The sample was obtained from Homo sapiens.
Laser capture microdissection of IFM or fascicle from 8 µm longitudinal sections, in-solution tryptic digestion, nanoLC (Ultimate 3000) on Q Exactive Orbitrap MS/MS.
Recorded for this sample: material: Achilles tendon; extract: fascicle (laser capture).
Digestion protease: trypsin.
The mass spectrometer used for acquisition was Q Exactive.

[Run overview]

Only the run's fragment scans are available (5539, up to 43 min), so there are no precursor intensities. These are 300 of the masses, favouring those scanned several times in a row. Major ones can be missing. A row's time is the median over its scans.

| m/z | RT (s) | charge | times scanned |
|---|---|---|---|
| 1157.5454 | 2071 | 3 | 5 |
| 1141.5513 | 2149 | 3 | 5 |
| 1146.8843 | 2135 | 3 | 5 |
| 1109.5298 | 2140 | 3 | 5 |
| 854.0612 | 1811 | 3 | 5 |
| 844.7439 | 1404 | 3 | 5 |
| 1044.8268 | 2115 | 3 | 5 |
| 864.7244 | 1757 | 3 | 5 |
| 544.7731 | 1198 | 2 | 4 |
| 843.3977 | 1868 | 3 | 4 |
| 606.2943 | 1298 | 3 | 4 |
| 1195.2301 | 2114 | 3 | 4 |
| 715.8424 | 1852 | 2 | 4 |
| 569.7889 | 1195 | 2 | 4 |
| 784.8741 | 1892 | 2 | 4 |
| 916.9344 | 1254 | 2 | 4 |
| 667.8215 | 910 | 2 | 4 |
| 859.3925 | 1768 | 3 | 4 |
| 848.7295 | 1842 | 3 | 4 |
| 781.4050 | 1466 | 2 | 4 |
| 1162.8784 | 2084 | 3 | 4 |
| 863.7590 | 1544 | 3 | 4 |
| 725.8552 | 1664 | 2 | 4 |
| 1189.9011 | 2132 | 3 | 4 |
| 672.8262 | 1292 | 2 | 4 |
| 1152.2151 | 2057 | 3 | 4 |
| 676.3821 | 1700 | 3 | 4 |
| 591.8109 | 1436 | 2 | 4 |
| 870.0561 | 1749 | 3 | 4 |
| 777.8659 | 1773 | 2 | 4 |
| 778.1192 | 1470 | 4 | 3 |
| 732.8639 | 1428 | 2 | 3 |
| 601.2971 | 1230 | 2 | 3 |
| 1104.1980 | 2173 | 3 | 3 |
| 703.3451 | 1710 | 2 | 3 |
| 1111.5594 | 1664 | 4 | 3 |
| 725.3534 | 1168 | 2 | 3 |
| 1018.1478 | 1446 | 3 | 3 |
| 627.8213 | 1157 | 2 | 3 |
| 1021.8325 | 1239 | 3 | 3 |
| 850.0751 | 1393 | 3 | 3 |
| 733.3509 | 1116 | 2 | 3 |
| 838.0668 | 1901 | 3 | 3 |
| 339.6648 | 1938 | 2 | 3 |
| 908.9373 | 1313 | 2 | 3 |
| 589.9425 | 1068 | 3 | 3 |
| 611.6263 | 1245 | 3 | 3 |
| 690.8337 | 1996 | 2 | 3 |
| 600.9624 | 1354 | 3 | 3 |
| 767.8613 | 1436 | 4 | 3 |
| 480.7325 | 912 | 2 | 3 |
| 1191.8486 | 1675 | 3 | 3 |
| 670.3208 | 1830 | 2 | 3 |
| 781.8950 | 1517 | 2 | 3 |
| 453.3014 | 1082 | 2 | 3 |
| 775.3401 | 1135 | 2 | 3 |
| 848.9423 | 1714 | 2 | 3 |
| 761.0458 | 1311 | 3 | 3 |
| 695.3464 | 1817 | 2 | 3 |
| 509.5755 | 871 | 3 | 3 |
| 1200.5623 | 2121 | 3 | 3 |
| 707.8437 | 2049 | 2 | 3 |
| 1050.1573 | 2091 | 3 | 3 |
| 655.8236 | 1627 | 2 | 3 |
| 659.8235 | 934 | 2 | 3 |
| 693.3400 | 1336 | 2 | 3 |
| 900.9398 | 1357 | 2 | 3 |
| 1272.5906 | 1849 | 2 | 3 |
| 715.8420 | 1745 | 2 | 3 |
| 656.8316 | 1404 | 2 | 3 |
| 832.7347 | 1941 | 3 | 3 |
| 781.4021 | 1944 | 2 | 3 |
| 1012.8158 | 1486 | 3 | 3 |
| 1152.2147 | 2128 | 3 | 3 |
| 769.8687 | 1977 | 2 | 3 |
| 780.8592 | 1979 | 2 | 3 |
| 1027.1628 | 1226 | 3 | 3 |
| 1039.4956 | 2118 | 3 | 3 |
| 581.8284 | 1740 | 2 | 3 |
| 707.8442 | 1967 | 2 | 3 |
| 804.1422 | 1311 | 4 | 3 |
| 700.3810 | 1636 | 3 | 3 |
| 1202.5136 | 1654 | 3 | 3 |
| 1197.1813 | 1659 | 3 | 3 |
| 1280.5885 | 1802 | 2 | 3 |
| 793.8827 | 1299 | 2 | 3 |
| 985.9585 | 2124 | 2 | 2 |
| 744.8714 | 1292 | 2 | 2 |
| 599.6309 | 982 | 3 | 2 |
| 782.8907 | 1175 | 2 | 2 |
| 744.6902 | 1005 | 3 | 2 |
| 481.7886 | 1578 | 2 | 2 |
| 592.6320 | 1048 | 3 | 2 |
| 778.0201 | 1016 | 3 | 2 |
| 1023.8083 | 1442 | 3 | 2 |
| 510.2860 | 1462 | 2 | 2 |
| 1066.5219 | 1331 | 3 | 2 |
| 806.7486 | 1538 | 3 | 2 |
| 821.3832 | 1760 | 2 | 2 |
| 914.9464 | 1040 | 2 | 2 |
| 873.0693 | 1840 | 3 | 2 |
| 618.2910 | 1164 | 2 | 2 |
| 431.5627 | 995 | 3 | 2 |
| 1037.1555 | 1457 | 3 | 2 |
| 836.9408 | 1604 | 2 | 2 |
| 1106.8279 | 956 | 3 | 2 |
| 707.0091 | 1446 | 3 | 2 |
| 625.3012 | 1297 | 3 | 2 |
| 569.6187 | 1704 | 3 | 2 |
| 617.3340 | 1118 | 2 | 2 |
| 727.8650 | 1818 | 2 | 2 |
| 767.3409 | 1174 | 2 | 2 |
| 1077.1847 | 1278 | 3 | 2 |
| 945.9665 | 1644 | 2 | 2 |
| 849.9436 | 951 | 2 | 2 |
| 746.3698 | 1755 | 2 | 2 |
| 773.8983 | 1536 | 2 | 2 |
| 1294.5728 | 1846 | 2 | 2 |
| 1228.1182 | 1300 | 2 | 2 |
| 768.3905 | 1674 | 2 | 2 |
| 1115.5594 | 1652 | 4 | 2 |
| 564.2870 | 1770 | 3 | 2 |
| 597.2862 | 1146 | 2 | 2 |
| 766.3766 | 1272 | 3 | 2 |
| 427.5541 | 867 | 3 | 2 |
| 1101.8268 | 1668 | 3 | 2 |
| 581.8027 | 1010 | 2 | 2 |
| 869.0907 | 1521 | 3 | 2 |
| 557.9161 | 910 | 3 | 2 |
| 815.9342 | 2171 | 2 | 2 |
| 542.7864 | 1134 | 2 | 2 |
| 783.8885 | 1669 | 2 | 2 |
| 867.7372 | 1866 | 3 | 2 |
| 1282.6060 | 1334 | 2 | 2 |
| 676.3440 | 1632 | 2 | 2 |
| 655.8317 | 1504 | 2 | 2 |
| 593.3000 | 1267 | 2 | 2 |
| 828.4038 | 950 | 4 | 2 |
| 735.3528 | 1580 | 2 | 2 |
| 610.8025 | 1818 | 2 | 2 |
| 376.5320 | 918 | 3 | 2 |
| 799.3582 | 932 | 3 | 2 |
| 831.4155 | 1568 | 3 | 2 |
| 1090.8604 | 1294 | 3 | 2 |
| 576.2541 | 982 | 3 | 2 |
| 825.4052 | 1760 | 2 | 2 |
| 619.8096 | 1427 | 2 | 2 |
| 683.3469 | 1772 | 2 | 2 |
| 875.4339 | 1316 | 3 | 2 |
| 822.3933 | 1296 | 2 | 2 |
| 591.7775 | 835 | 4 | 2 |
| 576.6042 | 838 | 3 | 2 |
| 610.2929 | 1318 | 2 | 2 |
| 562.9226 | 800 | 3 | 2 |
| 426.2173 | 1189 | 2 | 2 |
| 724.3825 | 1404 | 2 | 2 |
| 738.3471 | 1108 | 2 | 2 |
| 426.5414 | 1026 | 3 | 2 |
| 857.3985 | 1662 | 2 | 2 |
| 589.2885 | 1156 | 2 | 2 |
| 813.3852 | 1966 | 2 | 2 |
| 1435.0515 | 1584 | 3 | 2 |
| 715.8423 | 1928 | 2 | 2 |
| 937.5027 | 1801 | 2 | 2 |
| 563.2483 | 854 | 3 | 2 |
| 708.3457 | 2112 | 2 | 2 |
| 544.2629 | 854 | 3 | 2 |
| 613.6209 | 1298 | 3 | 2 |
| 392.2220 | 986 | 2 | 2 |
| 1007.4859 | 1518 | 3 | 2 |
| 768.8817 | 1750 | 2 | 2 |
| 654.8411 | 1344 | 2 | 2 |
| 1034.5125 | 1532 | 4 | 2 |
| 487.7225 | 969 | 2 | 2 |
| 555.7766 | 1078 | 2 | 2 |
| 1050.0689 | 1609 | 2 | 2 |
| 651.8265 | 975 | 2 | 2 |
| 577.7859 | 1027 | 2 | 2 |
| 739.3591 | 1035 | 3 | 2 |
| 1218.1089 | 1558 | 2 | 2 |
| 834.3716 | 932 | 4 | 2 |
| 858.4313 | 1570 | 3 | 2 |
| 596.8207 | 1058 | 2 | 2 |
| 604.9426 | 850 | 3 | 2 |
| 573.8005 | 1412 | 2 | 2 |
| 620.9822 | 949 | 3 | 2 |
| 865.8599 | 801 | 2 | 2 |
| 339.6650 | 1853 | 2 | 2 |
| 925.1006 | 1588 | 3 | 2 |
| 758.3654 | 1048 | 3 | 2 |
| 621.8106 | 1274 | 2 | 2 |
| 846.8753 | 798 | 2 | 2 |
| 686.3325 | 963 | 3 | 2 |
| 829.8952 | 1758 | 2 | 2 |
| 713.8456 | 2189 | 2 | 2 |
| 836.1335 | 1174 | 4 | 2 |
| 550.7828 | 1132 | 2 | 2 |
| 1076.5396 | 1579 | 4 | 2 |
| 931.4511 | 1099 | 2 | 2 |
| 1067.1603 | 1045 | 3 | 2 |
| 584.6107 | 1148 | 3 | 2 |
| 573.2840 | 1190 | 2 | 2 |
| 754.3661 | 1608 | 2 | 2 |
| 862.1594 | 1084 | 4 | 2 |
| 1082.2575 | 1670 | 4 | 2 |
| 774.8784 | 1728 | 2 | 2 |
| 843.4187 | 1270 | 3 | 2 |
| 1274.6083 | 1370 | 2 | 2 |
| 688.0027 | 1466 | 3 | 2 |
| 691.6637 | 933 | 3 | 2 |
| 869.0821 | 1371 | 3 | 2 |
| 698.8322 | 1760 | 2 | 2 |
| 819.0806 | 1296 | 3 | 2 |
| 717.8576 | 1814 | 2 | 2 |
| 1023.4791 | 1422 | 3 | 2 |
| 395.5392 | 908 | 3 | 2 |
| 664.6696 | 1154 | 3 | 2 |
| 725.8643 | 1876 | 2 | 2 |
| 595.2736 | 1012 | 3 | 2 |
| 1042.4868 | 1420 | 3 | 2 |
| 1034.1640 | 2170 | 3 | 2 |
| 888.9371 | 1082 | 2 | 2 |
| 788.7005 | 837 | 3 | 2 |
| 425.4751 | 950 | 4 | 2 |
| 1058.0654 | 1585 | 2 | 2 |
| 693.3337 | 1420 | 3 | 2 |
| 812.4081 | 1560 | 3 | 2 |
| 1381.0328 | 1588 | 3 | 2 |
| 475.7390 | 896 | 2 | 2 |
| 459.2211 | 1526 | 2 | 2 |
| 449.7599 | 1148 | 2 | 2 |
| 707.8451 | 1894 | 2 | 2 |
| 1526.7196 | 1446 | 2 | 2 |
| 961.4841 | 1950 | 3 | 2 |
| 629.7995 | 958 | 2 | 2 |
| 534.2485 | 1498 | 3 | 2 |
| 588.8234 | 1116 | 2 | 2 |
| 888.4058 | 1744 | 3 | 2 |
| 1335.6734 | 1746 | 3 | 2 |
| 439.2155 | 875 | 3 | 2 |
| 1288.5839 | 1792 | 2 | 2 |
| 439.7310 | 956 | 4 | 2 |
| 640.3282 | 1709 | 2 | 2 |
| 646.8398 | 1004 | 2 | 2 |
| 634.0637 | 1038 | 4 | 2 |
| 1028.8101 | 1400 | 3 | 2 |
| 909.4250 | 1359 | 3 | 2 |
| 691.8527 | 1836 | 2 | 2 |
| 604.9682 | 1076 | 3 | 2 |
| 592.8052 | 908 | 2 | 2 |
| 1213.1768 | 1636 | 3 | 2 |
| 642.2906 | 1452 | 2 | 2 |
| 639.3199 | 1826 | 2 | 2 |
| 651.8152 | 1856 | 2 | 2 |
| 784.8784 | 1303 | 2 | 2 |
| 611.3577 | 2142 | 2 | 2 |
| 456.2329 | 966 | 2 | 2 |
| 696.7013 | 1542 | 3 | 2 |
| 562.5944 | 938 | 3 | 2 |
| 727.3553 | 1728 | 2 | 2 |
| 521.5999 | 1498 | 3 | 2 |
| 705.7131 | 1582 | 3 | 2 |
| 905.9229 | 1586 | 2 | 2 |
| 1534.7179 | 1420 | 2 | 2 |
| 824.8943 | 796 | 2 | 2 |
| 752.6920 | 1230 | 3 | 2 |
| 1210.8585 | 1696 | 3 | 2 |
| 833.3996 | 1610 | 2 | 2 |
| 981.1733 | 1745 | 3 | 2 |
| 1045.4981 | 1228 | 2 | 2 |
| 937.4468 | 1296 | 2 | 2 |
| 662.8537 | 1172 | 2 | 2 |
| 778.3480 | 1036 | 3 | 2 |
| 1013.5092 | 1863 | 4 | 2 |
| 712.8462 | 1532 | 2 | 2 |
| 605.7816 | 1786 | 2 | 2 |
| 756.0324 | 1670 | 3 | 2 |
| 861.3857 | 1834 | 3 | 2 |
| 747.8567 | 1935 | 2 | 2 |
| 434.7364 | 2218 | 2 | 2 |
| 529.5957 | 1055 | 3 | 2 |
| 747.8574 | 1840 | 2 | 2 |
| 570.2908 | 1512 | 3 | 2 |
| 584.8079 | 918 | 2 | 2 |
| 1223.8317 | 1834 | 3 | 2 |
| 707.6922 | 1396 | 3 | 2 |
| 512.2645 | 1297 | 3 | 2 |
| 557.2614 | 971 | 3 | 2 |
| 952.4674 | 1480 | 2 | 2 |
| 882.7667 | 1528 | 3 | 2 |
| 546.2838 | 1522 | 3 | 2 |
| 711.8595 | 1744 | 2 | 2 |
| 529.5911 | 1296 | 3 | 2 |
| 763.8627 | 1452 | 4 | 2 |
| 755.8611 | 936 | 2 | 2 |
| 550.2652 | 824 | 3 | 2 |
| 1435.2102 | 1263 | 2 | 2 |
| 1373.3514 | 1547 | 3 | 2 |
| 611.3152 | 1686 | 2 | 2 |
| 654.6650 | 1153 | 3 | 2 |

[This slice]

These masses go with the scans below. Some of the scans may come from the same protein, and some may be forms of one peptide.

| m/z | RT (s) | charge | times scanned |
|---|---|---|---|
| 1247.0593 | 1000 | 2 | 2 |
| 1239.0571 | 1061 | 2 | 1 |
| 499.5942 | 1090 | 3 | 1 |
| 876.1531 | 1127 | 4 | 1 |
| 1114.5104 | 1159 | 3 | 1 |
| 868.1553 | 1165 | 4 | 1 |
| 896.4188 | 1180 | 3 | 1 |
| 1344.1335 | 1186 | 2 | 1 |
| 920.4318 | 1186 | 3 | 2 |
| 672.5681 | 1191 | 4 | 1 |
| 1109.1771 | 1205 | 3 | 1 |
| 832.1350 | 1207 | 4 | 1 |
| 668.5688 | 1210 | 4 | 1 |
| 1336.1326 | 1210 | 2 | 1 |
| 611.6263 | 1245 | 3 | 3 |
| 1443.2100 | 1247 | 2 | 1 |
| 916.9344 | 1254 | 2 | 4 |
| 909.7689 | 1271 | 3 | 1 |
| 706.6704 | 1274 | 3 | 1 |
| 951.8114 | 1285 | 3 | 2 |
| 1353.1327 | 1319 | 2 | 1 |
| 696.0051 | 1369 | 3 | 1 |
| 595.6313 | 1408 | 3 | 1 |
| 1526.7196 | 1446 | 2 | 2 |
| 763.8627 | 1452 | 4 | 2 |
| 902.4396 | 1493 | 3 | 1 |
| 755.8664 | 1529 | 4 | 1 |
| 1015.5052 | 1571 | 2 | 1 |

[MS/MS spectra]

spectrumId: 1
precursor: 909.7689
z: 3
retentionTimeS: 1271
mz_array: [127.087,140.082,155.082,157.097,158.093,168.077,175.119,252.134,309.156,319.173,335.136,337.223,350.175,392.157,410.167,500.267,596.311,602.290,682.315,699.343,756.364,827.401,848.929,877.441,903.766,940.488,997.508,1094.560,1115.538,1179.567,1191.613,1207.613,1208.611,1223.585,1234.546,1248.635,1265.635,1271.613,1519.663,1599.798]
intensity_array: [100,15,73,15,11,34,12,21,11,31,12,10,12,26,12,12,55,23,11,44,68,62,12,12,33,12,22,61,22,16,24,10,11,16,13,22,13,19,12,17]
First choice: QGPSGASGERGPP(ox)GPMGPPGLAGPPGESGR, probability 30% or QGPSGSSGERGPPGPMGPPGIAGPPGESGR, probability 5%
Protein: Collagen alpha-1(I) chain (COL1A1, P02452), if the peptide is right
Annotated peaks for the leading candidate: y1 = 175.119, y3 = 319.173, y6 = 602.290, y7 = 699.343, y7^2+ = 350.175, y8 = 756.364, y9 = 827.401, y10 = 940.488, y11 = 997.508, y12 = 1094.560, y13 = 1191.613, y13^2+ = 596.311, y14 = 1248.635, y24^2+ = 1115.538, y26^2+ = 1179.567, y28^2+ = 1271.613, y7-17 = 682.315, b2-18 = 168.077, b5-17 = 410.167, b14-17 = 1234.546, b17-17 = 1519.663, a2 = 158.093, precursor-18^3+ = 903.766, internal GP-28 = 127.087, internal GP = 155.082, internal GPP = 252.134, internal GPPG = 309.156

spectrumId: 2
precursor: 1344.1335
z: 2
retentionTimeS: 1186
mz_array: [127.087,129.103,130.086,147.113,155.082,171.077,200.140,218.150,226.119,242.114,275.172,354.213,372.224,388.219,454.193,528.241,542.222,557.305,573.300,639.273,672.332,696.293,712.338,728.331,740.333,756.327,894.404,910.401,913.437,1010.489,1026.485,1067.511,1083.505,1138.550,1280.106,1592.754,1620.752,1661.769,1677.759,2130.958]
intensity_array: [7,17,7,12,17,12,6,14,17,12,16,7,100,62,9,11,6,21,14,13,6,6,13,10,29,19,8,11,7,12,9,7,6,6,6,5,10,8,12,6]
First choice: GAP(ox)GDRGEPGPP(ox)GPAGFAGPP(ox)GADGQPGAK, probability 20% or GAPGDRGEP(ox)GPP(ox)GPAGFAGPP(ox)GADGQPGAK, probability 15%
Too few site-determining ions to place the modification firmly.
Protein: Collagen alpha-1(I) chain (COL1A1, P02452), if the peptide is right
Annotated peaks for the leading candidate: y1 = 147.113, y2 = 218.150, y3 = 275.172, y4 = 372.224, y6 = 557.305, y7 = 672.332, y10 = 913.437, y11 = 1010.489, y12 = 1067.511, y13 = 1138.550, y28^2+ = 1280.106, b3 = 242.114, b8 = 756.327, b10 = 910.401, b18 = 1620.752, b19 = 1677.759, b24 = 2130.958, y1-18 = 129.103, y1-17 = 130.086, y2-18 = 200.140, y4-18 = 354.213, a8 = 728.331, a18 = 1592.754, internal PG-28 = 127.087, internal PG = 155.082, internal P(ox)G = 171.077, internal QP = 226.119, internal PP(ox)GAD = 454.193, internal P(ox)GADGQ = 542.222

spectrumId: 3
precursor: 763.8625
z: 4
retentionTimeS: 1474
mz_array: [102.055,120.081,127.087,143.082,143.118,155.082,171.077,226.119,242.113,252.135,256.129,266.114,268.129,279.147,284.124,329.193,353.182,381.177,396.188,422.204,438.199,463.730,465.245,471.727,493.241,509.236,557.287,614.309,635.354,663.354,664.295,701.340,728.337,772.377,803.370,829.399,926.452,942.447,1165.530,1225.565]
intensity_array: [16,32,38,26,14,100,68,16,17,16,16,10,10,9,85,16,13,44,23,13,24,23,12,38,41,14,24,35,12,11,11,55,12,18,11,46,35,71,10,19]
First choice: GLP(ox)GPPGAP(ox)GPQGFQGPPGEPGEP(ox)GASGPMGPR, probability 15% or GLPGPP(ox)GAP(ox)GPQGFQGPPGEPGEP(ox)GASGPMGPR, probability 15%
Too few site-determining ions to place the modification firmly.
Protein: Collagen alpha-1(I) chain (COL1A1, P02452), if the peptide is right
Annotated peaks for the leading candidate: y3 = 329.193, y5 = 557.287, y5^2+ = 279.147, y6 = 614.309, y7 = 701.340, y8 = 772.377, y9 = 829.399, y10 = 942.447, y10^2+ = 471.727, y13 = 1225.565, y17^2+ = 803.370, a2 = 143.118, internal PGA = 226.119, internal GAP(ox) = 242.113, internal GPP = 252.135, internal PGE-18 = 266.114, internal P(ox)GP = 268.129, internal PGE = 284.124, internal PPGE = 381.177, internal P(ox)GPQ = 396.188, internal P(ox)GPPG = 422.204, internal PGEPG = 438.199, internal P(ox)GPPGA = 493.241, immonium E = 102.055, immonium F = 120.081

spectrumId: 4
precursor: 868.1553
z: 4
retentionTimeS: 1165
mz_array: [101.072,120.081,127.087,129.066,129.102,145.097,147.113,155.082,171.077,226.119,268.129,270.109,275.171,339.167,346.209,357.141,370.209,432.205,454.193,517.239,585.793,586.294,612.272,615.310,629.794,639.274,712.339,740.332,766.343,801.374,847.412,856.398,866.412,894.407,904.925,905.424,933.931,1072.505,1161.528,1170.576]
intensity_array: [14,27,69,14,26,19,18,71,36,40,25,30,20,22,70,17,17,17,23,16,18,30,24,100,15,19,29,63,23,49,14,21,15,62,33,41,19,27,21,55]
First choice: GAPGDRGEPGPP(ox)GPAGFAGPP(ox)GADGQP(ox)GAKGEPGDAGAK, probability 35%
Protein: Collagen alpha-1(I) chain (COL1A1, P02452), if the peptide is right
Annotated peaks: y1 = 147.113, y3 = 275.171, y4 = 346.209, y7 = 615.310, y9 = 801.374, y13 = 1170.576, y13^2+ = 585.793, y19^2+ = 856.398, y20^2+ = 904.925, b2 = 129.066, b3 = 226.119, b8 = 740.332, b10 = 894.407, b13 = 1161.528, b14^2+ = 629.794, y1-18 = 129.102, a2 = 101.072, a8 = 712.339, a10 = 866.412, internal PG-28 = 127.087, internal PG = 155.082, internal P(ox)G = 171.077, internal GPP(ox) = 268.129, internal PGD = 270.109, internal P(ox)GPA = 339.167, internal P(ox)GAD = 357.141, internal P(ox)GAK = 370.209, internal PP(ox)GAD = 454.193, internal PGDRGE = 612.272, immonium F = 120.081, y20^2+ isotope = 905.424

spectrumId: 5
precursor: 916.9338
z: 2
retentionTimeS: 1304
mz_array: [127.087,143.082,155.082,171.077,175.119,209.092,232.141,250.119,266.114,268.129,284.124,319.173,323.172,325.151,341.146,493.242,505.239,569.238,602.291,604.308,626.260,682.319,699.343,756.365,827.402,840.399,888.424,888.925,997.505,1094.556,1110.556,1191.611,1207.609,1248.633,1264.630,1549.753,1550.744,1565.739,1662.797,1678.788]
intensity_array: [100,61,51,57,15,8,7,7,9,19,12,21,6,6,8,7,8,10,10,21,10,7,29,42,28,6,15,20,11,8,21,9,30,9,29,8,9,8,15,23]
First choice: GPP(ox)GPM(ox)GPP(ox)GLAGPPGESGR, probability 40% or GPP(ox)GP(ox)MGPP(ox)GLAGPPGESGR, probability 15% or GP(ox)P(ox)GPMGPP(ox)GLAGPPGESGR, probability 10%
Too few site-determining ions to place the modification firmly.
Protein: Collagen alpha-1(I) chain (COL1A1, P02452), if the peptide is right
Annotated peaks for the leading candidate: y1 = 175.119, y2 = 232.141, y3 = 319.173, y5 = 505.239, y6 = 602.291, y7 = 699.343, y8 = 756.365, y9 = 827.402, y11 = 997.505, y12 = 1110.556, y13 = 1207.609, y13^2+ = 604.308, y14 = 1264.630, y17 = 1565.739, y18 = 1678.788, y19^2+ = 888.424, b2 = 155.082, b3 = 268.129, b4 = 325.151, b6 = 569.238, b7 = 626.260, y7-17 = 682.319, b3-18 = 250.119, a2 = 127.087, internal P(ox)G-28 = 143.082, internal P(ox)G = 171.077, internal PGE-18 = 266.114, internal PGE = 284.124, internal AGPP = 323.172, y19^2+ isotope = 888.925

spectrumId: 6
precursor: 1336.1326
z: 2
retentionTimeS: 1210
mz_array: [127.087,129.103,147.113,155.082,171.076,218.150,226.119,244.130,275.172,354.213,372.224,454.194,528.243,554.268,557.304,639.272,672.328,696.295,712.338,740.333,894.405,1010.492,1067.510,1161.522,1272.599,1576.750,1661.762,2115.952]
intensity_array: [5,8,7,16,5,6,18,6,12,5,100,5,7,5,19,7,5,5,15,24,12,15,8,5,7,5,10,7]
First choice: GAPGDRGEPGPP(ox)GPAGFAGPP(ox)GADGQPGAK, probability 35%
Protein: Collagen alpha-1(I) chain (COL1A1, P02452), if the peptide is right
Annotated peaks: y1 = 147.113, y2 = 218.150, y3 = 275.172, y4 = 372.224, y6 = 557.304, y7 = 672.328, y11 = 1010.492, y12 = 1067.510, b3 = 226.119, b6 = 554.268, b8 = 740.333, b10 = 894.405, b13 = 1161.522, b19 = 1661.762, y1-18 = 129.103, y4-18 = 354.213, a8 = 712.338, internal PG-28 = 127.087, internal PG = 155.082, internal P(ox)G = 171.076, internal PP(ox)GAD = 454.194

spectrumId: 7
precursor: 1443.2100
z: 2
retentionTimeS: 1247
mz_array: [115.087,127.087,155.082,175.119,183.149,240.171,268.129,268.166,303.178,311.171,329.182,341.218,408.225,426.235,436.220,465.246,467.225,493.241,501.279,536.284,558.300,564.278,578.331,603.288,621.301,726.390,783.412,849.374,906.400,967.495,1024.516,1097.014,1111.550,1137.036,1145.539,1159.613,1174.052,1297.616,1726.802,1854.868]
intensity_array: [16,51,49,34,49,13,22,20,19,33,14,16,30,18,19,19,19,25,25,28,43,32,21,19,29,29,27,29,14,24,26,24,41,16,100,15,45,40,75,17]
First choice: none found

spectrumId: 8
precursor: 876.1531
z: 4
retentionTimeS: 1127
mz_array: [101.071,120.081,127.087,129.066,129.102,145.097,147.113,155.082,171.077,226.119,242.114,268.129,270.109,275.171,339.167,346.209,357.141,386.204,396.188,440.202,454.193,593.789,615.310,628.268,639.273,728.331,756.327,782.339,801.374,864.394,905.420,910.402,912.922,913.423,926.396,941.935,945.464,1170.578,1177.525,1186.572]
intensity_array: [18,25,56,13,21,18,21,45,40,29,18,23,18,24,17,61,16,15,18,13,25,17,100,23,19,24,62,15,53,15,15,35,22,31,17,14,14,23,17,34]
First choice: no reliable match

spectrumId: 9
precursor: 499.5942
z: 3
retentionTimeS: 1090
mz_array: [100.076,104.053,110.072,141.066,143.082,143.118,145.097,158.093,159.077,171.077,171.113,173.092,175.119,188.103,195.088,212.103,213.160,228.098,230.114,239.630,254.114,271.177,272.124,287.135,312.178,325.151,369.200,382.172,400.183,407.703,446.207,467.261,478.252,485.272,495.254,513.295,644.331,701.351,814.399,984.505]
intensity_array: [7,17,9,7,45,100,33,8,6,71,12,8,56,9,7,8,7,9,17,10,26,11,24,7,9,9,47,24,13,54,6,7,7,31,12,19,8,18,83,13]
First choice: GLP(ox)GTAGLP(ox)GM(ox)KGHR, probability 70%
Protein: Collagen alpha-1(I) chain (COL1A1, P02452), if the peptide is right
Annotated peaks: y1 = 175.119, y2 = 312.178, y3 = 369.200, y5 = 644.331, y6 = 701.351, y7 = 814.399, y7^2+ = 407.703, y9 = 984.505, b2 = 171.113, y1-17 = 158.093, b6-18 = 495.254, a2 = 143.118, internal GT-18 = 141.066, internal P(ox)G-28 = 143.082, internal TA-28 = 145.097, internal GT = 159.077, internal P(ox)G = 171.077, internal TA = 173.092, internal GH = 195.088, internal GTA-18 = 212.103, internal GTA = 230.114, internal P(ox)GT-18 = 254.114, internal P(ox)GT = 272.124, internal GTAG = 287.135, internal P(ox)GTAG = 400.183, internal P(ox)GM(ox)K = 446.207, immonium M = 104.053, immonium H = 110.072

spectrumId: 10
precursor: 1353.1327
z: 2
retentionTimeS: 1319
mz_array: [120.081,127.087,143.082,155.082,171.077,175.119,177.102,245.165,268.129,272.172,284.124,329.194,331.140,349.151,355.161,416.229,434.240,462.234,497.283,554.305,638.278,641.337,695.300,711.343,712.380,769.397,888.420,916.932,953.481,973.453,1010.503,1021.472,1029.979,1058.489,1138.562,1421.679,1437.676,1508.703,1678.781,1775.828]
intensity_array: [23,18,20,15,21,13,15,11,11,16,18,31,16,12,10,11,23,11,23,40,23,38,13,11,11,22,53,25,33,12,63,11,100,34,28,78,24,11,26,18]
First choice: GFSGLQGP(ox)P(ox)GPP(ox)GSPGEQGPSGASGPAGPR, probability 75%
Protein: Collagen alpha-1(I) chain (COL1A1, P02452), if the peptide is right
Annotated peaks: y1 = 175.119, y2 = 272.172, y3 = 329.194, y5 = 497.283, y6 = 554.305, y7 = 641.337, y8 = 712.380, y9 = 769.397, y11 = 953.481, y12 = 1010.503, y13 = 1138.562, y16 = 1421.679, y16^2+ = 711.343, y17 = 1508.703, y19 = 1678.781, y20 = 1775.828, y20^2+ = 888.420, y21^2+ = 916.932, y22^2+ = 973.453, y23^2+ = 1029.979, y24^2+ = 1058.489, b4 = 349.151, b5 = 462.234, y23-17^2+ = 1021.472, b4-18 = 331.140, a2 = 177.102, a5 = 434.240, internal GP-28 = 127.087, internal GP(ox)-28 = 143.082, internal GP = 155.082, internal GP(ox) = 171.077, internal P(ox)GP = 268.129, internal GP(ox)P(ox) = 284.124, internal PP(ox)GS = 355.161, immonium F = 120.081

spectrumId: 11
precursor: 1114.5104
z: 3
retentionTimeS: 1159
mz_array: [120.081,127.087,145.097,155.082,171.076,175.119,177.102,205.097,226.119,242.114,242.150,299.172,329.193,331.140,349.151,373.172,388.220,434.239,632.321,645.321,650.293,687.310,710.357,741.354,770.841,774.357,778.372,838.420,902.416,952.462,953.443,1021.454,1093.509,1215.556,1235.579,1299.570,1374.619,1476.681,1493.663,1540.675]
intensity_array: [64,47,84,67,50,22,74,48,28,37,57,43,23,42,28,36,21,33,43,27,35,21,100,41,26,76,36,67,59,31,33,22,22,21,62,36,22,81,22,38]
First choice: none found

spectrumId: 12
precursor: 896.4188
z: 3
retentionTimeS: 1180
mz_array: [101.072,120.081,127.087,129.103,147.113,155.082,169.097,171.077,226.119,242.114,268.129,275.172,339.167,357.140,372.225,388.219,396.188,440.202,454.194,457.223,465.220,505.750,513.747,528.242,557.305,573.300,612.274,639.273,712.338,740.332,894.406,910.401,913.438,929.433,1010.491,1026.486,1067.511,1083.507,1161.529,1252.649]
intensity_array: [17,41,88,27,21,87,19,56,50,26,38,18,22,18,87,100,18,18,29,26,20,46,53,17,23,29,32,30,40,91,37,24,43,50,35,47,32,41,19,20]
First choice: GAPGDRGEPGPP(ox)GPAGFAGPP(ox)GADGQP(ox)GAK, probability 20% or GAPGDRGEP(ox)GPPGPAGFAGPP(ox)GADGQP(ox)GAK, probability 10%
Too few site-determining ions to place the modification firmly.
Protein: Collagen alpha-1(I) chain (COL1A1, P02452), if the peptide is right
Annotated peaks for the leading candidate: y1 = 147.113, y3 = 275.172, y4 = 388.219, y6 = 573.300, y10 = 929.433, y10^2+ = 465.220, y11 = 1026.486, y11^2+ = 513.747, y12 = 1083.507, b3 = 226.119, b8 = 740.332, b10 = 894.406, b13 = 1161.529, y1-18 = 129.103, a2 = 101.072, a8 = 712.338, internal PG-28 = 127.087, internal PG = 155.082, internal AP = 169.097, internal P(ox)G = 171.077, internal QP(ox) = 242.114, internal GPP(ox) = 268.129, internal P(ox)GPA = 339.167, internal P(ox)GAD = 357.140, internal P(ox)GPAG = 396.188, internal PP(ox)GAD = 454.194, internal PGDRGE = 612.274, immonium F = 120.081

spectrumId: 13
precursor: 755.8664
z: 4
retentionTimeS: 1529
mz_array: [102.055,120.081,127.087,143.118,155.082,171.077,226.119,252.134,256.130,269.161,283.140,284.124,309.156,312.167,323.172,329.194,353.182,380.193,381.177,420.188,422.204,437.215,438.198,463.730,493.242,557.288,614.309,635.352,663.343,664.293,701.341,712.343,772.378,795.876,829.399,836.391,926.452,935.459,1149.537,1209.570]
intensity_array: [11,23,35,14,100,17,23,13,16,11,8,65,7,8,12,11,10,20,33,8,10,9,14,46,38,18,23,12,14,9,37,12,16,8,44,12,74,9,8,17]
First choice: GLP(ox)GPPGAPGPQGFQGPPGEPGEPGASGPMGPR, probability 30% or GLPGPP(ox)GAPGPQGFQGPPGEPGEPGASGPMGPR, probability 5%
Too few site-determining ions to place the modification firmly.
Protein: Collagen alpha-1(I) chain (COL1A1, P02452), if the peptide is right
Annotated peaks for the leading candidate: y3 = 329.194, y5 = 557.288, y6 = 614.309, y7 = 701.341, y8 = 772.378, y9 = 829.399, y10 = 926.452, y10^2+ = 463.730, y13 = 1209.570, b8 = 663.343, y3-17 = 312.167, b4-18 = 323.172, a2 = 143.118, a8 = 635.352, internal GP-28 = 127.087, internal GP = 155.082, internal P(ox)G = 171.077, internal PQ = 226.119, internal GPP = 252.134, internal GPQ = 283.140, internal PGE = 284.124, internal GPPG = 309.156, internal PGPQ = 380.193, internal PPGE = 381.177, internal P(ox)GPPG = 422.204, internal PGPQG = 437.215, internal PGEPG = 438.198, internal P(ox)GPPGA = 493.242, immonium E = 102.055, immonium F = 120.081

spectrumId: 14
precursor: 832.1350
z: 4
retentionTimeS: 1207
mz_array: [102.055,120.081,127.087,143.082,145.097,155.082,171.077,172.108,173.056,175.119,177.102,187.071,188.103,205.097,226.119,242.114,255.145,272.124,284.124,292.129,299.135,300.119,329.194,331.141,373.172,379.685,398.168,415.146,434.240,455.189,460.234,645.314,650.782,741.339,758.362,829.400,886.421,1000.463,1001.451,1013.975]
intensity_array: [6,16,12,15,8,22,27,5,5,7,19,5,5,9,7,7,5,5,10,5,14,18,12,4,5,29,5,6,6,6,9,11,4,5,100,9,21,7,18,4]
First choice: GFSGLDGAKGDAGPAGPKGEP(ox)GSP(ox)GENGAP(ox)GQMGPR, probability 35%
Protein: Collagen alpha-1(I) chain (COL1A1, P02452), if the peptide is right
Annotated peaks: y1 = 175.119, y3 = 329.194, y4 = 460.234, y6 = 645.314, y7 = 758.362, y7^2+ = 379.685, y8 = 829.400, y9 = 886.421, y10 = 1000.463, b2 = 205.097, b3 = 292.129, b23^2+ = 1013.975, y2-17 = 255.145, y7-17 = 741.339, b4-18 = 331.141, a2 = 177.102, internal GP-28 = 127.087, internal P(ox)G-28 = 143.082, internal GP = 155.082, internal P(ox)G = 171.077, internal DG = 173.056, internal DA = 187.071, internal AGP = 226.119, internal GAP(ox) = 242.114, internal P(ox)GQ = 299.135, internal GEP(ox) = 300.119, internal SGLD = 373.172, immonium E = 102.055, immonium F = 120.081

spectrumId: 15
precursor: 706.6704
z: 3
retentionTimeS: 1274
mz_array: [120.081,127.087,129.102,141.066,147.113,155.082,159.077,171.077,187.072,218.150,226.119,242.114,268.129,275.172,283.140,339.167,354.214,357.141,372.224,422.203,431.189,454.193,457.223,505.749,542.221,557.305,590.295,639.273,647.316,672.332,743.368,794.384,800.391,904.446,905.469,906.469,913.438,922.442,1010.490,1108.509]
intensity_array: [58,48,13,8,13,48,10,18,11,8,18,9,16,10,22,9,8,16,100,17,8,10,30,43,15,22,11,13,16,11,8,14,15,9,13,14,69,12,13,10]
First choice: GEP(ox)GPPGPAGFAGPP(ox)GADGQPGAK, probability 75%
Protein: Collagen alpha-1(I) chain (COL1A1, P02452), if the peptide is right
Annotated peaks: y1 = 147.113, y2 = 218.150, y3 = 275.172, y4 = 372.224, y6 = 557.305, y7 = 672.332, y8 = 743.368, y9 = 800.391, y10 = 913.438, y10^2+ = 457.223, y11 = 1010.490, y11^2+ = 505.749, b2 = 187.072, b4 = 357.141, b5 = 454.193, b13 = 1108.509, y1-18 = 129.102, y4-18 = 354.214, a2 = 159.077, internal GP-28 = 127.087, internal GP = 155.082, internal P(ox)G = 171.077, internal QP = 226.119, internal P(ox)GA = 242.114, internal P(ox)GP = 268.129, internal GQP = 283.140, internal AGPP(ox) = 339.167, internal P(ox)GPPG = 422.203, internal P(ox)GADGQ = 542.221, immonium F = 120.081

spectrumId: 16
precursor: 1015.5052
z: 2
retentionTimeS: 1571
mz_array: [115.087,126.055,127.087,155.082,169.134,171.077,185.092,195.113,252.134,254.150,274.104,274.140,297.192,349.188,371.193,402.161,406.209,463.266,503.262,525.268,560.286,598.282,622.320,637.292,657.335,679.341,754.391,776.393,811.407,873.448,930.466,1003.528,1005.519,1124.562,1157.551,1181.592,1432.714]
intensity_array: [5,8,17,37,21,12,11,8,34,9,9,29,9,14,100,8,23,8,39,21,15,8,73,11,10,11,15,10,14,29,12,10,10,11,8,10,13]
First choice: TGDAGPVGPPGPPGPPGPPGPPSA, probability 99%
Protein: Collagen alpha-1(I) chain (COL1A1, P02452)
Annotated peaks: y3 = 274.140, y4 = 371.193, y6 = 525.268, y7 = 622.320, y8 = 679.341, y9 = 776.393, y10 = 873.448, y11 = 930.466, y13 = 1124.562, y14 = 1181.592, y17 = 1432.714, b3 = 274.104, b5 = 402.161, b7 = 598.282, b14 = 1157.551, b8-18 = 637.292, internal GP-28 = 127.087, internal GP = 155.082, internal PS = 185.092, internal PP = 195.113, internal GPP = 252.134, internal GPV = 254.150, internal PPGP = 349.188, internal PGPPG = 406.209, internal PPGPPG = 503.262

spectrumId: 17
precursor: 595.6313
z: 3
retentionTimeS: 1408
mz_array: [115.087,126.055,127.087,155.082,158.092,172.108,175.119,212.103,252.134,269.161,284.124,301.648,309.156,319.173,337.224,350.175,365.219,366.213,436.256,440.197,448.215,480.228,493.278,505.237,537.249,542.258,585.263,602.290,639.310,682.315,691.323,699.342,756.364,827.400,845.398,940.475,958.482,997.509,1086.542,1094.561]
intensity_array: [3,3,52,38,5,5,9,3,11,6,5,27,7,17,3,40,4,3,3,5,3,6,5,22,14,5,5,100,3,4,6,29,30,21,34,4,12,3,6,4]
First choice: GPPGPMGPPGLAGPPGESGR, probability 50% or GPPGPMGPPGIAGPPGESGR, probability 50%
The I/L forms fit the peaks equally well.
Protein: Collagen alpha-1(I) chain (COL1A1, P02452)
Annotated peaks for the leading candidate: y1 = 175.119, y3 = 319.173, y4 = 448.215, y5 = 505.237, y6 = 602.290, y6^2+ = 301.648, y7 = 699.342, y7^2+ = 350.175, y8 = 756.364, y9 = 827.400, y11 = 997.509, y12 = 1094.561, b2 = 155.082, b3 = 252.134, b4 = 309.156, b6 = 537.249, b8 = 691.323, b10 = 845.398, b11 = 958.482, b13 = 1086.542, y1-17 = 158.092, y6-17 = 585.263, y7-17 = 682.315, a2 = 127.087, internal PGE = 284.124, internal PPGL = 365.219, internal PPGLA = 436.256, internal PGPMG = 440.197, internal PPGPM = 480.228, internal PPGLAG = 493.278

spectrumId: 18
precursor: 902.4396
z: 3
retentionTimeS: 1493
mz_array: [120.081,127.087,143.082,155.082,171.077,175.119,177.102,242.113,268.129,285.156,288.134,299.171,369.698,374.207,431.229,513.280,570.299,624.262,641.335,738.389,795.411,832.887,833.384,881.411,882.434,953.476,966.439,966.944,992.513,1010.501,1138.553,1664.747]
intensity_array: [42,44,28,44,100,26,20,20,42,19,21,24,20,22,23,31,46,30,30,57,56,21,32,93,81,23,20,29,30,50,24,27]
First choice: GFTGLQGLP(ox)GPP(ox)GPSGDQGASGPAGPSGPR, probability 35%
Protein: Collagen alpha-1(II) chain (COL2A1, P02458), if the peptide is right
Annotated peaks: y1 = 175.119, y5 = 513.280, y6 = 570.299, y7 = 641.335, y8 = 738.389, y8^2+ = 369.698, y9 = 795.411, y10 = 882.434, y11 = 953.476, y12 = 1010.501, y13 = 1138.553, y19 = 1664.747, y19^2+ = 832.887, y20^2+ = 881.411, y22^2+ = 966.439, b3-18 = 288.134, a2 = 177.102, internal GP-28 = 127.087, internal P(ox)G-28 = 143.082, internal GP = 155.082, internal P(ox)G = 171.077, internal GPS = 242.113, internal P(ox)GP = 268.129, internal GLQ = 299.171, immonium F = 120.081, y19^2+ isotope = 833.384, y22^2+ isotope = 966.944

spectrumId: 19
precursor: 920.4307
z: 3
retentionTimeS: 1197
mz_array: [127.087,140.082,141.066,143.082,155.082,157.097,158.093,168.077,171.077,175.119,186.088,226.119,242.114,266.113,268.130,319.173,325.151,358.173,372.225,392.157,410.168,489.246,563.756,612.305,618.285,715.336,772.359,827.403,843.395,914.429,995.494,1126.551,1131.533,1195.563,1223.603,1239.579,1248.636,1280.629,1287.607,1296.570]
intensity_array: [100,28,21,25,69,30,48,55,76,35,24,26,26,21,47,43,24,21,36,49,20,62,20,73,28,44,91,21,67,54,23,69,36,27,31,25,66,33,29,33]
First choice: QGPSGASGERGPP(ox)GPMGPP(ox)GLAGPP(ox)GESGR, probability 35%
Protein: Collagen alpha-1(I) chain (COL1A1, P02452), if the peptide is right
Annotated peaks: y1 = 175.119, y3 = 319.173, y6 = 618.285, y7 = 715.336, y7^2+ = 358.173, y8 = 772.359, y9 = 843.395, y12 = 1126.551, y13 = 1223.603, y13^2+ = 612.305, y14 = 1280.629, y24^2+ = 1131.533, y26^2+ = 1195.563, y28^2+ = 1287.607, b2 = 186.088, y11-18 = 995.494, b2-18 = 168.077, b3-17 = 266.113, b5-17 = 410.168, a2 = 158.093, precursor-18^3+ = 914.429, internal GP-28 = 127.087, internal P(ox)G-28 = 143.082, internal GP = 155.082, internal P(ox)G = 171.077, internal AGP = 226.119, internal GPS = 242.114, internal GPP(ox) = 268.130, internal GPP(ox)G = 325.151

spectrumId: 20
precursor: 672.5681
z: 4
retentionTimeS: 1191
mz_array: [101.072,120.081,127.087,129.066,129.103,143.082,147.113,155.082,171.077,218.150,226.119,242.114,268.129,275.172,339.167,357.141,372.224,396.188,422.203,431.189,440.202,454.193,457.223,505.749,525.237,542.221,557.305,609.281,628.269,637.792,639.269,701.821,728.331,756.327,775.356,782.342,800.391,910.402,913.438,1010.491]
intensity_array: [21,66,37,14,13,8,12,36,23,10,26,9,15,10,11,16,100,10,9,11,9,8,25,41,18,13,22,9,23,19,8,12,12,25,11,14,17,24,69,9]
First choice: GAP(ox)GDRGEPGPP(ox)GPAGFAGPP(ox)GADGQPGAK, probability 60%
Protein: Collagen alpha-1(I) chain (COL1A1, P02452), if the peptide is right
Annotated peaks: y1 = 147.113, y2 = 218.150, y3 = 275.172, y4 = 372.224, y6 = 557.305, y9 = 800.391, y10 = 913.438, y10^2+ = 457.223, y11 = 1010.491, y11^2+ = 505.749, b2 = 129.066, b3 = 242.114, b8 = 756.327, b10 = 910.402, b14^2+ = 637.792, b16^2+ = 701.821, b17^2+ = 775.356, y1-18 = 129.103, a2 = 101.072, a8 = 728.331, internal PG-28 = 127.087, internal P(ox)G-28 = 143.082, internal PG = 155.082, internal P(ox)G = 171.077, internal QP = 226.119, internal GPP(ox) = 268.129, internal P(ox)GPA = 339.167, internal AP(ox)GD = 357.141, internal P(ox)GPAG = 396.188, internal PGPP(ox)G = 422.203, internal PP(ox)GAD = 454.193, internal P(ox)GADGQ = 542.221, internal P(ox)GDRGE = 628.269, immonium F = 120.081

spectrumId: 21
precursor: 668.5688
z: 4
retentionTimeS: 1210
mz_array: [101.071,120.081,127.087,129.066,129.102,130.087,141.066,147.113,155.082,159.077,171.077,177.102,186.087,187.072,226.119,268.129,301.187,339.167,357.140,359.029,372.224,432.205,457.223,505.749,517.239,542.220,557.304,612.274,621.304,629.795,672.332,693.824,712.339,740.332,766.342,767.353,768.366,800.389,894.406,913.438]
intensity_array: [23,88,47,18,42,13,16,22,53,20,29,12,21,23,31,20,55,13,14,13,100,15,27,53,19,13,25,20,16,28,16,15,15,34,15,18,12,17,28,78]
First choice: GAPGDRGEPGPP(ox)GPAGFAGPP(ox)GADGQPGAK, probability 35%
Protein: Collagen alpha-1(I) chain (COL1A1, P02452), if the peptide is right
Annotated peaks: y1 = 147.113, y4 = 372.224, y6 = 557.304, y7 = 672.332, y9 = 800.389, y10 = 913.438, y10^2+ = 457.223, y11^2+ = 505.749, b2 = 129.066, b3 = 226.119, b8 = 740.332, b10 = 894.406, b14^2+ = 629.795, b16^2+ = 693.824, b17^2+ = 767.353, y1-18 = 129.102, y1-17 = 130.087, a2 = 101.071, a8 = 712.339, internal PG-28 = 127.087, internal PG = 155.082, internal GE-28 = 159.077, internal P(ox)G = 171.077, internal GQ = 186.087, internal GE = 187.072, internal GPP(ox) = 268.129, internal P(ox)GPA = 339.167, internal P(ox)GAD = 357.140, internal P(ox)GADGQ = 542.220, internal PGDRGE = 612.274, immonium F = 120.081

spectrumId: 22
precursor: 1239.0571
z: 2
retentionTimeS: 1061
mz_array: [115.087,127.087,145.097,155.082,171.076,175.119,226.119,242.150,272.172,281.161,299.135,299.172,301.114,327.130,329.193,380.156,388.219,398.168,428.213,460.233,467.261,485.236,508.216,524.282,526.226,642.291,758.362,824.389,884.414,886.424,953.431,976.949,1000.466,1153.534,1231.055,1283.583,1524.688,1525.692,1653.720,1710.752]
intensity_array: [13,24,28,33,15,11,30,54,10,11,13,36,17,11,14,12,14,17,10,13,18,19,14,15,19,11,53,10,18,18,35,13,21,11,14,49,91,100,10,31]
First choice: GDAGPAGP(ox)KGEPGSPGENGAP(ox)GQMGPR, probability 70%
Protein: Collagen alpha-1(I) chain (COL1A1, P02452), if the peptide is right
Annotated peaks: y1 = 175.119, y2 = 272.172, y3 = 329.193, y4 = 460.233, y7 = 758.362, y9 = 886.424, y10 = 1000.466, y13 = 1283.583, y13^2+ = 642.291, y16 = 1524.688, y17 = 1653.720, y18 = 1710.752, b4 = 301.114, b5 = 398.168, b7 = 526.226, b10 = 824.389, b11 = 953.431, b5-18 = 380.156, b7-18 = 508.216, internal GP-28 = 127.087, internal GP = 155.082, internal GP(ox) = 171.076, internal AGP = 226.119, internal P(ox)K = 242.150, internal P(ox)GQ = 299.135, internal GP(ox)K = 299.172, internal P(ox)KGE = 428.213, internal PAGP(ox)K = 467.261, internal PAGP(ox)KG = 524.282, y16 isotope = 1525.692

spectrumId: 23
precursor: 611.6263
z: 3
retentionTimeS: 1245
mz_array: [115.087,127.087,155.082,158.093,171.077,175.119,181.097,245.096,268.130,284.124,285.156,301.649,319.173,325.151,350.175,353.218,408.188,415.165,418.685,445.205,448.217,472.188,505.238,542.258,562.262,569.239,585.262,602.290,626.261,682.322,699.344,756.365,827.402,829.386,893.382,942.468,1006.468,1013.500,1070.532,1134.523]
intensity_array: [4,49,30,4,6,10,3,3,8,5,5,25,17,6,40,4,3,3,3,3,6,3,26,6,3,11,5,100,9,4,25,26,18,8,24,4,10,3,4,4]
First choice: GPP(ox)GPM(ox)GPP(ox)GLAGPPGESGR, probability 30% or GPP(ox)GP(ox)MGPP(ox)GLAGPPGESGR, probability 20% or GPP(ox)GP(ox)MGPP(ox)GIAGPPGESGR, probability 20%
Protein: Collagen alpha-1(I) chain (COL1A1, P02452), if the peptide is right
Annotated peaks for the leading candidate: y1 = 175.119, y3 = 319.173, y4 = 448.217, y5 = 505.238, y6 = 602.290, y6^2+ = 301.649, y7 = 699.344, y7^2+ = 350.175, y8 = 756.365, y9 = 827.402, b2 = 155.082, b3 = 268.130, b4 = 325.151, b6 = 569.239, b7 = 626.261, b10 = 893.382, b11 = 1006.468, b13 = 1134.523, y1-17 = 158.093, y6-17 = 585.262, y7-17 = 682.322, b7-64 = 562.262, b10-64 = 829.386, b11-64 = 942.468, b12-64 = 1013.500, b13-64 = 1070.532, a2 = 127.087, internal P(ox)G = 171.077, internal PM(ox) = 245.096, internal PGE = 284.124, internal P(ox)GPM(ox) = 415.165, internal P(ox)GPM(ox)G = 472.188

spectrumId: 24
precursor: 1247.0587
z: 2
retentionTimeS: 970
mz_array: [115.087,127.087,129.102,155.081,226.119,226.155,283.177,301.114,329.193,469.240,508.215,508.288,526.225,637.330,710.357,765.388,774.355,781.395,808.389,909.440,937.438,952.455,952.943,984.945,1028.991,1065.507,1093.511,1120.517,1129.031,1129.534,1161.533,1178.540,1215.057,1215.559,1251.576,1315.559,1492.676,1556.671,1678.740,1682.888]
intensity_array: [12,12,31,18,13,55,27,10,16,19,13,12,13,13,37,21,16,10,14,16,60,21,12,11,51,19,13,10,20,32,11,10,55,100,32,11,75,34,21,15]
First choice: GDAGPAGPKGEPGSP(ox)GENGAP(ox)GQM(ox)GPR, probability 35%
Protein: Collagen alpha-1(I) chain (COL1A1, P02452), if the peptide is right
Annotated peaks: y3 = 329.193, y7 = 774.355, y13 = 1315.559, y16 = 1556.671, b4 = 301.114, b7 = 526.225, b10 = 808.389, b11 = 937.438, b14 = 1178.540, y7-64 = 710.357, y8-64 = 781.395, y10-64 = 952.455, y13-64 = 1251.576, y16-64 = 1492.676, y18-64 = 1678.740, b7-18 = 508.215, a11 = 909.440, precursor-64^2+ = 1215.057, internal AGP = 226.119, internal GPK = 283.177, internal PAGPKG = 508.288, precursor-64^2+ isotope = 1215.559

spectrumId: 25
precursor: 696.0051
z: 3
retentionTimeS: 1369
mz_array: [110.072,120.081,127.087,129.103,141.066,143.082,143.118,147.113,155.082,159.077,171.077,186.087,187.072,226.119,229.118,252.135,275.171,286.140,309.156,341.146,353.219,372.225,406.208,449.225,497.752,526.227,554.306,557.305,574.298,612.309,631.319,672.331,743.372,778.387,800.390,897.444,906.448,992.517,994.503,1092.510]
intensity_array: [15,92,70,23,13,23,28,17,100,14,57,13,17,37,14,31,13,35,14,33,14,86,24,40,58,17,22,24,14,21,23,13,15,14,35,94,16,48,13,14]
First choice: GEPGPPGPAGFAGPPGADGQPGAK, probability 90%
Protein: Collagen alpha-1(I) chain (COL1A1, P02452)
Annotated peaks: y1 = 147.113, y3 = 275.171, y4 = 372.225, y6 = 557.305, y7 = 672.331, y8 = 743.372, y9 = 800.390, y10 = 897.444, y10^2+ = 449.225, y11 = 994.503, y11^2+ = 497.752, b2 = 187.072, b4 = 341.146, b13 = 1092.510, y1-18 = 129.103, a2 = 159.077, internal PG-28 = 127.087, internal PG = 155.082, internal GQ = 186.087, internal QP = 226.119, internal PGP = 252.135, internal GPPG = 309.156, internal PGPPG = 406.208, internal PGADGQ = 526.227, immonium F = 120.081

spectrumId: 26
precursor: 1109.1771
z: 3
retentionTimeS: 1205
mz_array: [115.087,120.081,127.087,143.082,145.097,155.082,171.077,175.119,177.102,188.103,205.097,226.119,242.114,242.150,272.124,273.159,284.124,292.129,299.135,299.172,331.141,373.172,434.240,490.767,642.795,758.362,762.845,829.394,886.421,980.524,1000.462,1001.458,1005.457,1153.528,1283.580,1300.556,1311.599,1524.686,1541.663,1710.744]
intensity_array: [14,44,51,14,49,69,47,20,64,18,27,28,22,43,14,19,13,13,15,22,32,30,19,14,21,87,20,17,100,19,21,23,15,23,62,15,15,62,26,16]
First choice: GFSGLDGAKGDAGP(ox)AGP(ox)KGEPGSPGENGAP(ox)GQMGPR, probability 30%
Protein: Collagen alpha-1(I) chain (COL1A1, P02452), if the peptide is right
Annotated peaks: y1 = 175.119, y7 = 758.362, y8 = 829.394, y9 = 886.421, y10 = 1000.462, y13 = 1283.580, y16 = 1524.686, y16^2+ = 762.845, y18 = 1710.744, b2 = 205.097, b3 = 292.129, b11 = 1005.457, b4-18 = 331.141, a2 = 177.102, internal PG-28 = 127.087, internal GP(ox)-28 = 143.082, internal PG = 155.082, internal GP(ox) = 171.077, internal AGP(ox) = 242.114, internal P(ox)K = 242.150, internal GEP = 284.124, internal P(ox)GQ = 299.135, internal GP(ox)K = 299.172, internal SGLD = 373.172, immonium F = 120.081, y10 isotope = 1001.458

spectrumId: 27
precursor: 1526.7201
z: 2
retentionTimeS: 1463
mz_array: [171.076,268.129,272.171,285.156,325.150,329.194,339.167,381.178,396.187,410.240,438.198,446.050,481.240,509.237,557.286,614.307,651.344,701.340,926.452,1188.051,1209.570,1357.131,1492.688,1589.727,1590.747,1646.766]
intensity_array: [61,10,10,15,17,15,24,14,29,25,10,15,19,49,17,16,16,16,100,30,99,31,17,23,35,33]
First choice: GLP(ox)GPP(ox)GAP(ox)GPQGFQGPPGEPGEPGASGPMGPR, probability 30%
Protein: Collagen alpha-1(I) chain (COL1A1, P02452), if the peptide is right
Annotated peaks: y2 = 272.171, y3 = 329.194, y5 = 557.286, y6 = 614.307, y7 = 701.340, y10 = 926.452, y13 = 1209.570, y16 = 1492.688, y17 = 1589.727, y18 = 1646.766, internal P(ox)G = 171.076, internal P(ox)GP = 268.129, internal GPP(ox)G = 325.150, internal PP(ox)GA = 339.167, internal P(ox)GPP(ox) = 381.178, internal P(ox)GPQ = 396.187, internal P(ox)GPP(ox)G = 438.198, internal P(ox)GPP(ox)GA = 509.237

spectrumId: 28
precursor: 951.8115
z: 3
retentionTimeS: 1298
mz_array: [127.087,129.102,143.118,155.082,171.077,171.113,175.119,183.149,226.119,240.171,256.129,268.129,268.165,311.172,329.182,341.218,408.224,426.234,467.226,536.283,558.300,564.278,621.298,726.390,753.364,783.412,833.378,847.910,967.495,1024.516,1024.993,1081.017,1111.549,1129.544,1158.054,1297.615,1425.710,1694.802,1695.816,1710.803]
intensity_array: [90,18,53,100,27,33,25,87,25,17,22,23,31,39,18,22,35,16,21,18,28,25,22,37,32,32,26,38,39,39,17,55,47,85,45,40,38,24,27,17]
First choice: GLTGPIGPP(ox)GPAGAPGDKGESGPSGPAGPTGAR, probability 70%
Protein: Collagen alpha-1(I) chain (COL1A1, P02452), if the peptide is right
Annotated peaks: y1 = 175.119, y6 = 558.300, y8 = 726.390, y9 = 783.412, y11 = 967.495, y12 = 1024.516, y13 = 1111.549, y15 = 1297.615, y16 = 1425.710, y19 = 1694.802, y19^2+ = 847.910, y25^2+ = 1081.017, y26^2+ = 1129.544, y27^2+ = 1158.054, b2 = 171.113, b4 = 329.182, b5 = 426.234, b4-18 = 311.172, b5-18 = 408.224, a2 = 143.118, internal GP-28 = 127.087, internal GP = 155.082, internal P(ox)G = 171.077, internal GPA = 226.119, internal TGP = 256.129, internal GPP(ox) = 268.129, internal GPI = 268.165, internal P(ox)GPAGA = 467.226, y19 isotope = 1695.816

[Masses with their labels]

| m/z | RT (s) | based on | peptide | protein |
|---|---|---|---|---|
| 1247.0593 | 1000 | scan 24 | GDAGPAGPKGEPGSP(ox)GENGAP(ox)GQM(ox)GPR (only a guess) | COL1A1, if the peptide is right |
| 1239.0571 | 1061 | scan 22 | GDAGPAGP(ox)KGEPGSPGENGAP(ox)GQMGPR (uncertain) | COL1A1, if the peptide is right |
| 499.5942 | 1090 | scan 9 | GLP(ox)GTAGLP(ox)GM(ox)KGHR (uncertain) | COL1A1, if the peptide is right |
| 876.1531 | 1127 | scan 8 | no label | - |
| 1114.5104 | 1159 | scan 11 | no label | - |
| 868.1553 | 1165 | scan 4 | GAPGDRGEPGPP(ox)GPAGFAGPP(ox)GADGQP(ox)GAKGEPGDAGAK (only a guess) | COL1A1, if the peptide is right |
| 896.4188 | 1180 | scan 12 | GAPGDRGEPGPP(ox)GPAGFAGPP(ox)GADGQP(ox)GAK (only a guess) | COL1A1, if the peptide is right |
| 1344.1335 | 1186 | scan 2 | GAP(ox)GDRGEPGPP(ox)GPAGFAGPP(ox)GADGQPGAK (only a guess) | COL1A1, if the peptide is right |
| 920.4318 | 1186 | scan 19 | QGPSGASGERGPP(ox)GPMGPP(ox)GLAGPP(ox)GESGR (only a guess) | COL1A1, if the peptide is right |
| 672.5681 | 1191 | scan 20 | GAP(ox)GDRGEPGPP(ox)GPAGFAGPP(ox)GADGQPGAK (uncertain) | COL1A1, if the peptide is right |
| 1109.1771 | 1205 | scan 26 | GFSGLDGAKGDAGP(ox)AGP(ox)KGEPGSPGENGAP(ox)GQMGPR (only a guess) | COL1A1, if the peptide is right |
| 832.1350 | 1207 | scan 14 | GFSGLDGAKGDAGPAGPKGEP(ox)GSP(ox)GENGAP(ox)GQMGPR (only a guess) | COL1A1, if the peptide is right |
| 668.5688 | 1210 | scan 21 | GAPGDRGEPGPP(ox)GPAGFAGPP(ox)GADGQPGAK (only a guess) | COL1A1, if the peptide is right |
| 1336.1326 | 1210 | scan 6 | GAPGDRGEPGPP(ox)GPAGFAGPP(ox)GADGQPGAK (only a guess) | COL1A1, if the peptide is right |
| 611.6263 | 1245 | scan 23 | GPP(ox)GPM(ox)GPP(ox)GLAGPPGESGR (only a guess) | COL1A1, if the peptide is right |
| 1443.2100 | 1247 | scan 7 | no label | - |
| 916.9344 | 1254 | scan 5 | GPP(ox)GPM(ox)GPP(ox)GLAGPPGESGR (only a guess) | COL1A1, if the peptide is right |
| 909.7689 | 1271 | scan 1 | QGPSGASGERGPP(ox)GPMGPPGLAGPPGESGR (only a guess) | COL1A1, if the peptide is right |
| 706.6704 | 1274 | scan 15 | GEP(ox)GPPGPAGFAGPP(ox)GADGQPGAK (uncertain) | COL1A1, if the peptide is right |
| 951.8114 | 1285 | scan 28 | GLTGPIGPP(ox)GPAGAPGDKGESGPSGPAGPTGAR (uncertain) | COL1A1, if the peptide is right |
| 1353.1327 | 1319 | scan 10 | GFSGLQGP(ox)P(ox)GPP(ox)GSPGEQGPSGASGPAGPR (uncertain) | COL1A1, if the peptide is right |
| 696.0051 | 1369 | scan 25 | GEPGPPGPAGFAGPPGADGQPGAK | COL1A1 |
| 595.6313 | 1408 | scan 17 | GPPGPMGPPGLAGPPGESGR (I or L uncertain) | COL1A1 |
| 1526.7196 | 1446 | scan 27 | GLP(ox)GPP(ox)GAP(ox)GPQGFQGPPGEPGEPGASGPMGPR (only a guess) | COL1A1, if the peptide is right |
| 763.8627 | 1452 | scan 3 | GLP(ox)GPPGAP(ox)GPQGFQGPPGEPGEP(ox)GASGPMGPR (only a guess) | COL1A1, if the peptide is right |
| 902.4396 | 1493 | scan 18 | GFTGLQGLP(ox)GPP(ox)GPSGDQGASGPAGPSGPR (only a guess) | COL2A1, if the peptide is right |
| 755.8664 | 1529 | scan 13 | GLP(ox)GPPGAPGPQGFQGPPGEPGEPGASGPMGPR (only a guess) | COL1A1, if the peptide is right |
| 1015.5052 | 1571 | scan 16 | TGDAGPVGPPGPPGPPGPPGPPSA | COL1A1 |

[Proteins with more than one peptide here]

- Scans 16, 17 and 25: 3 peptides of Collagen alpha-1(I) chain (COL1A1, P02452). These scans cover residues 803-826, 995-1014 and 1171-1194 of its 1464 residues. Scans 1, 2, 3, 4, 5, 6, 9, 10, 12, 13, 14, 15, 19, 20, 21, 22, 23, 24, 26, 27 and 28 may belong here too.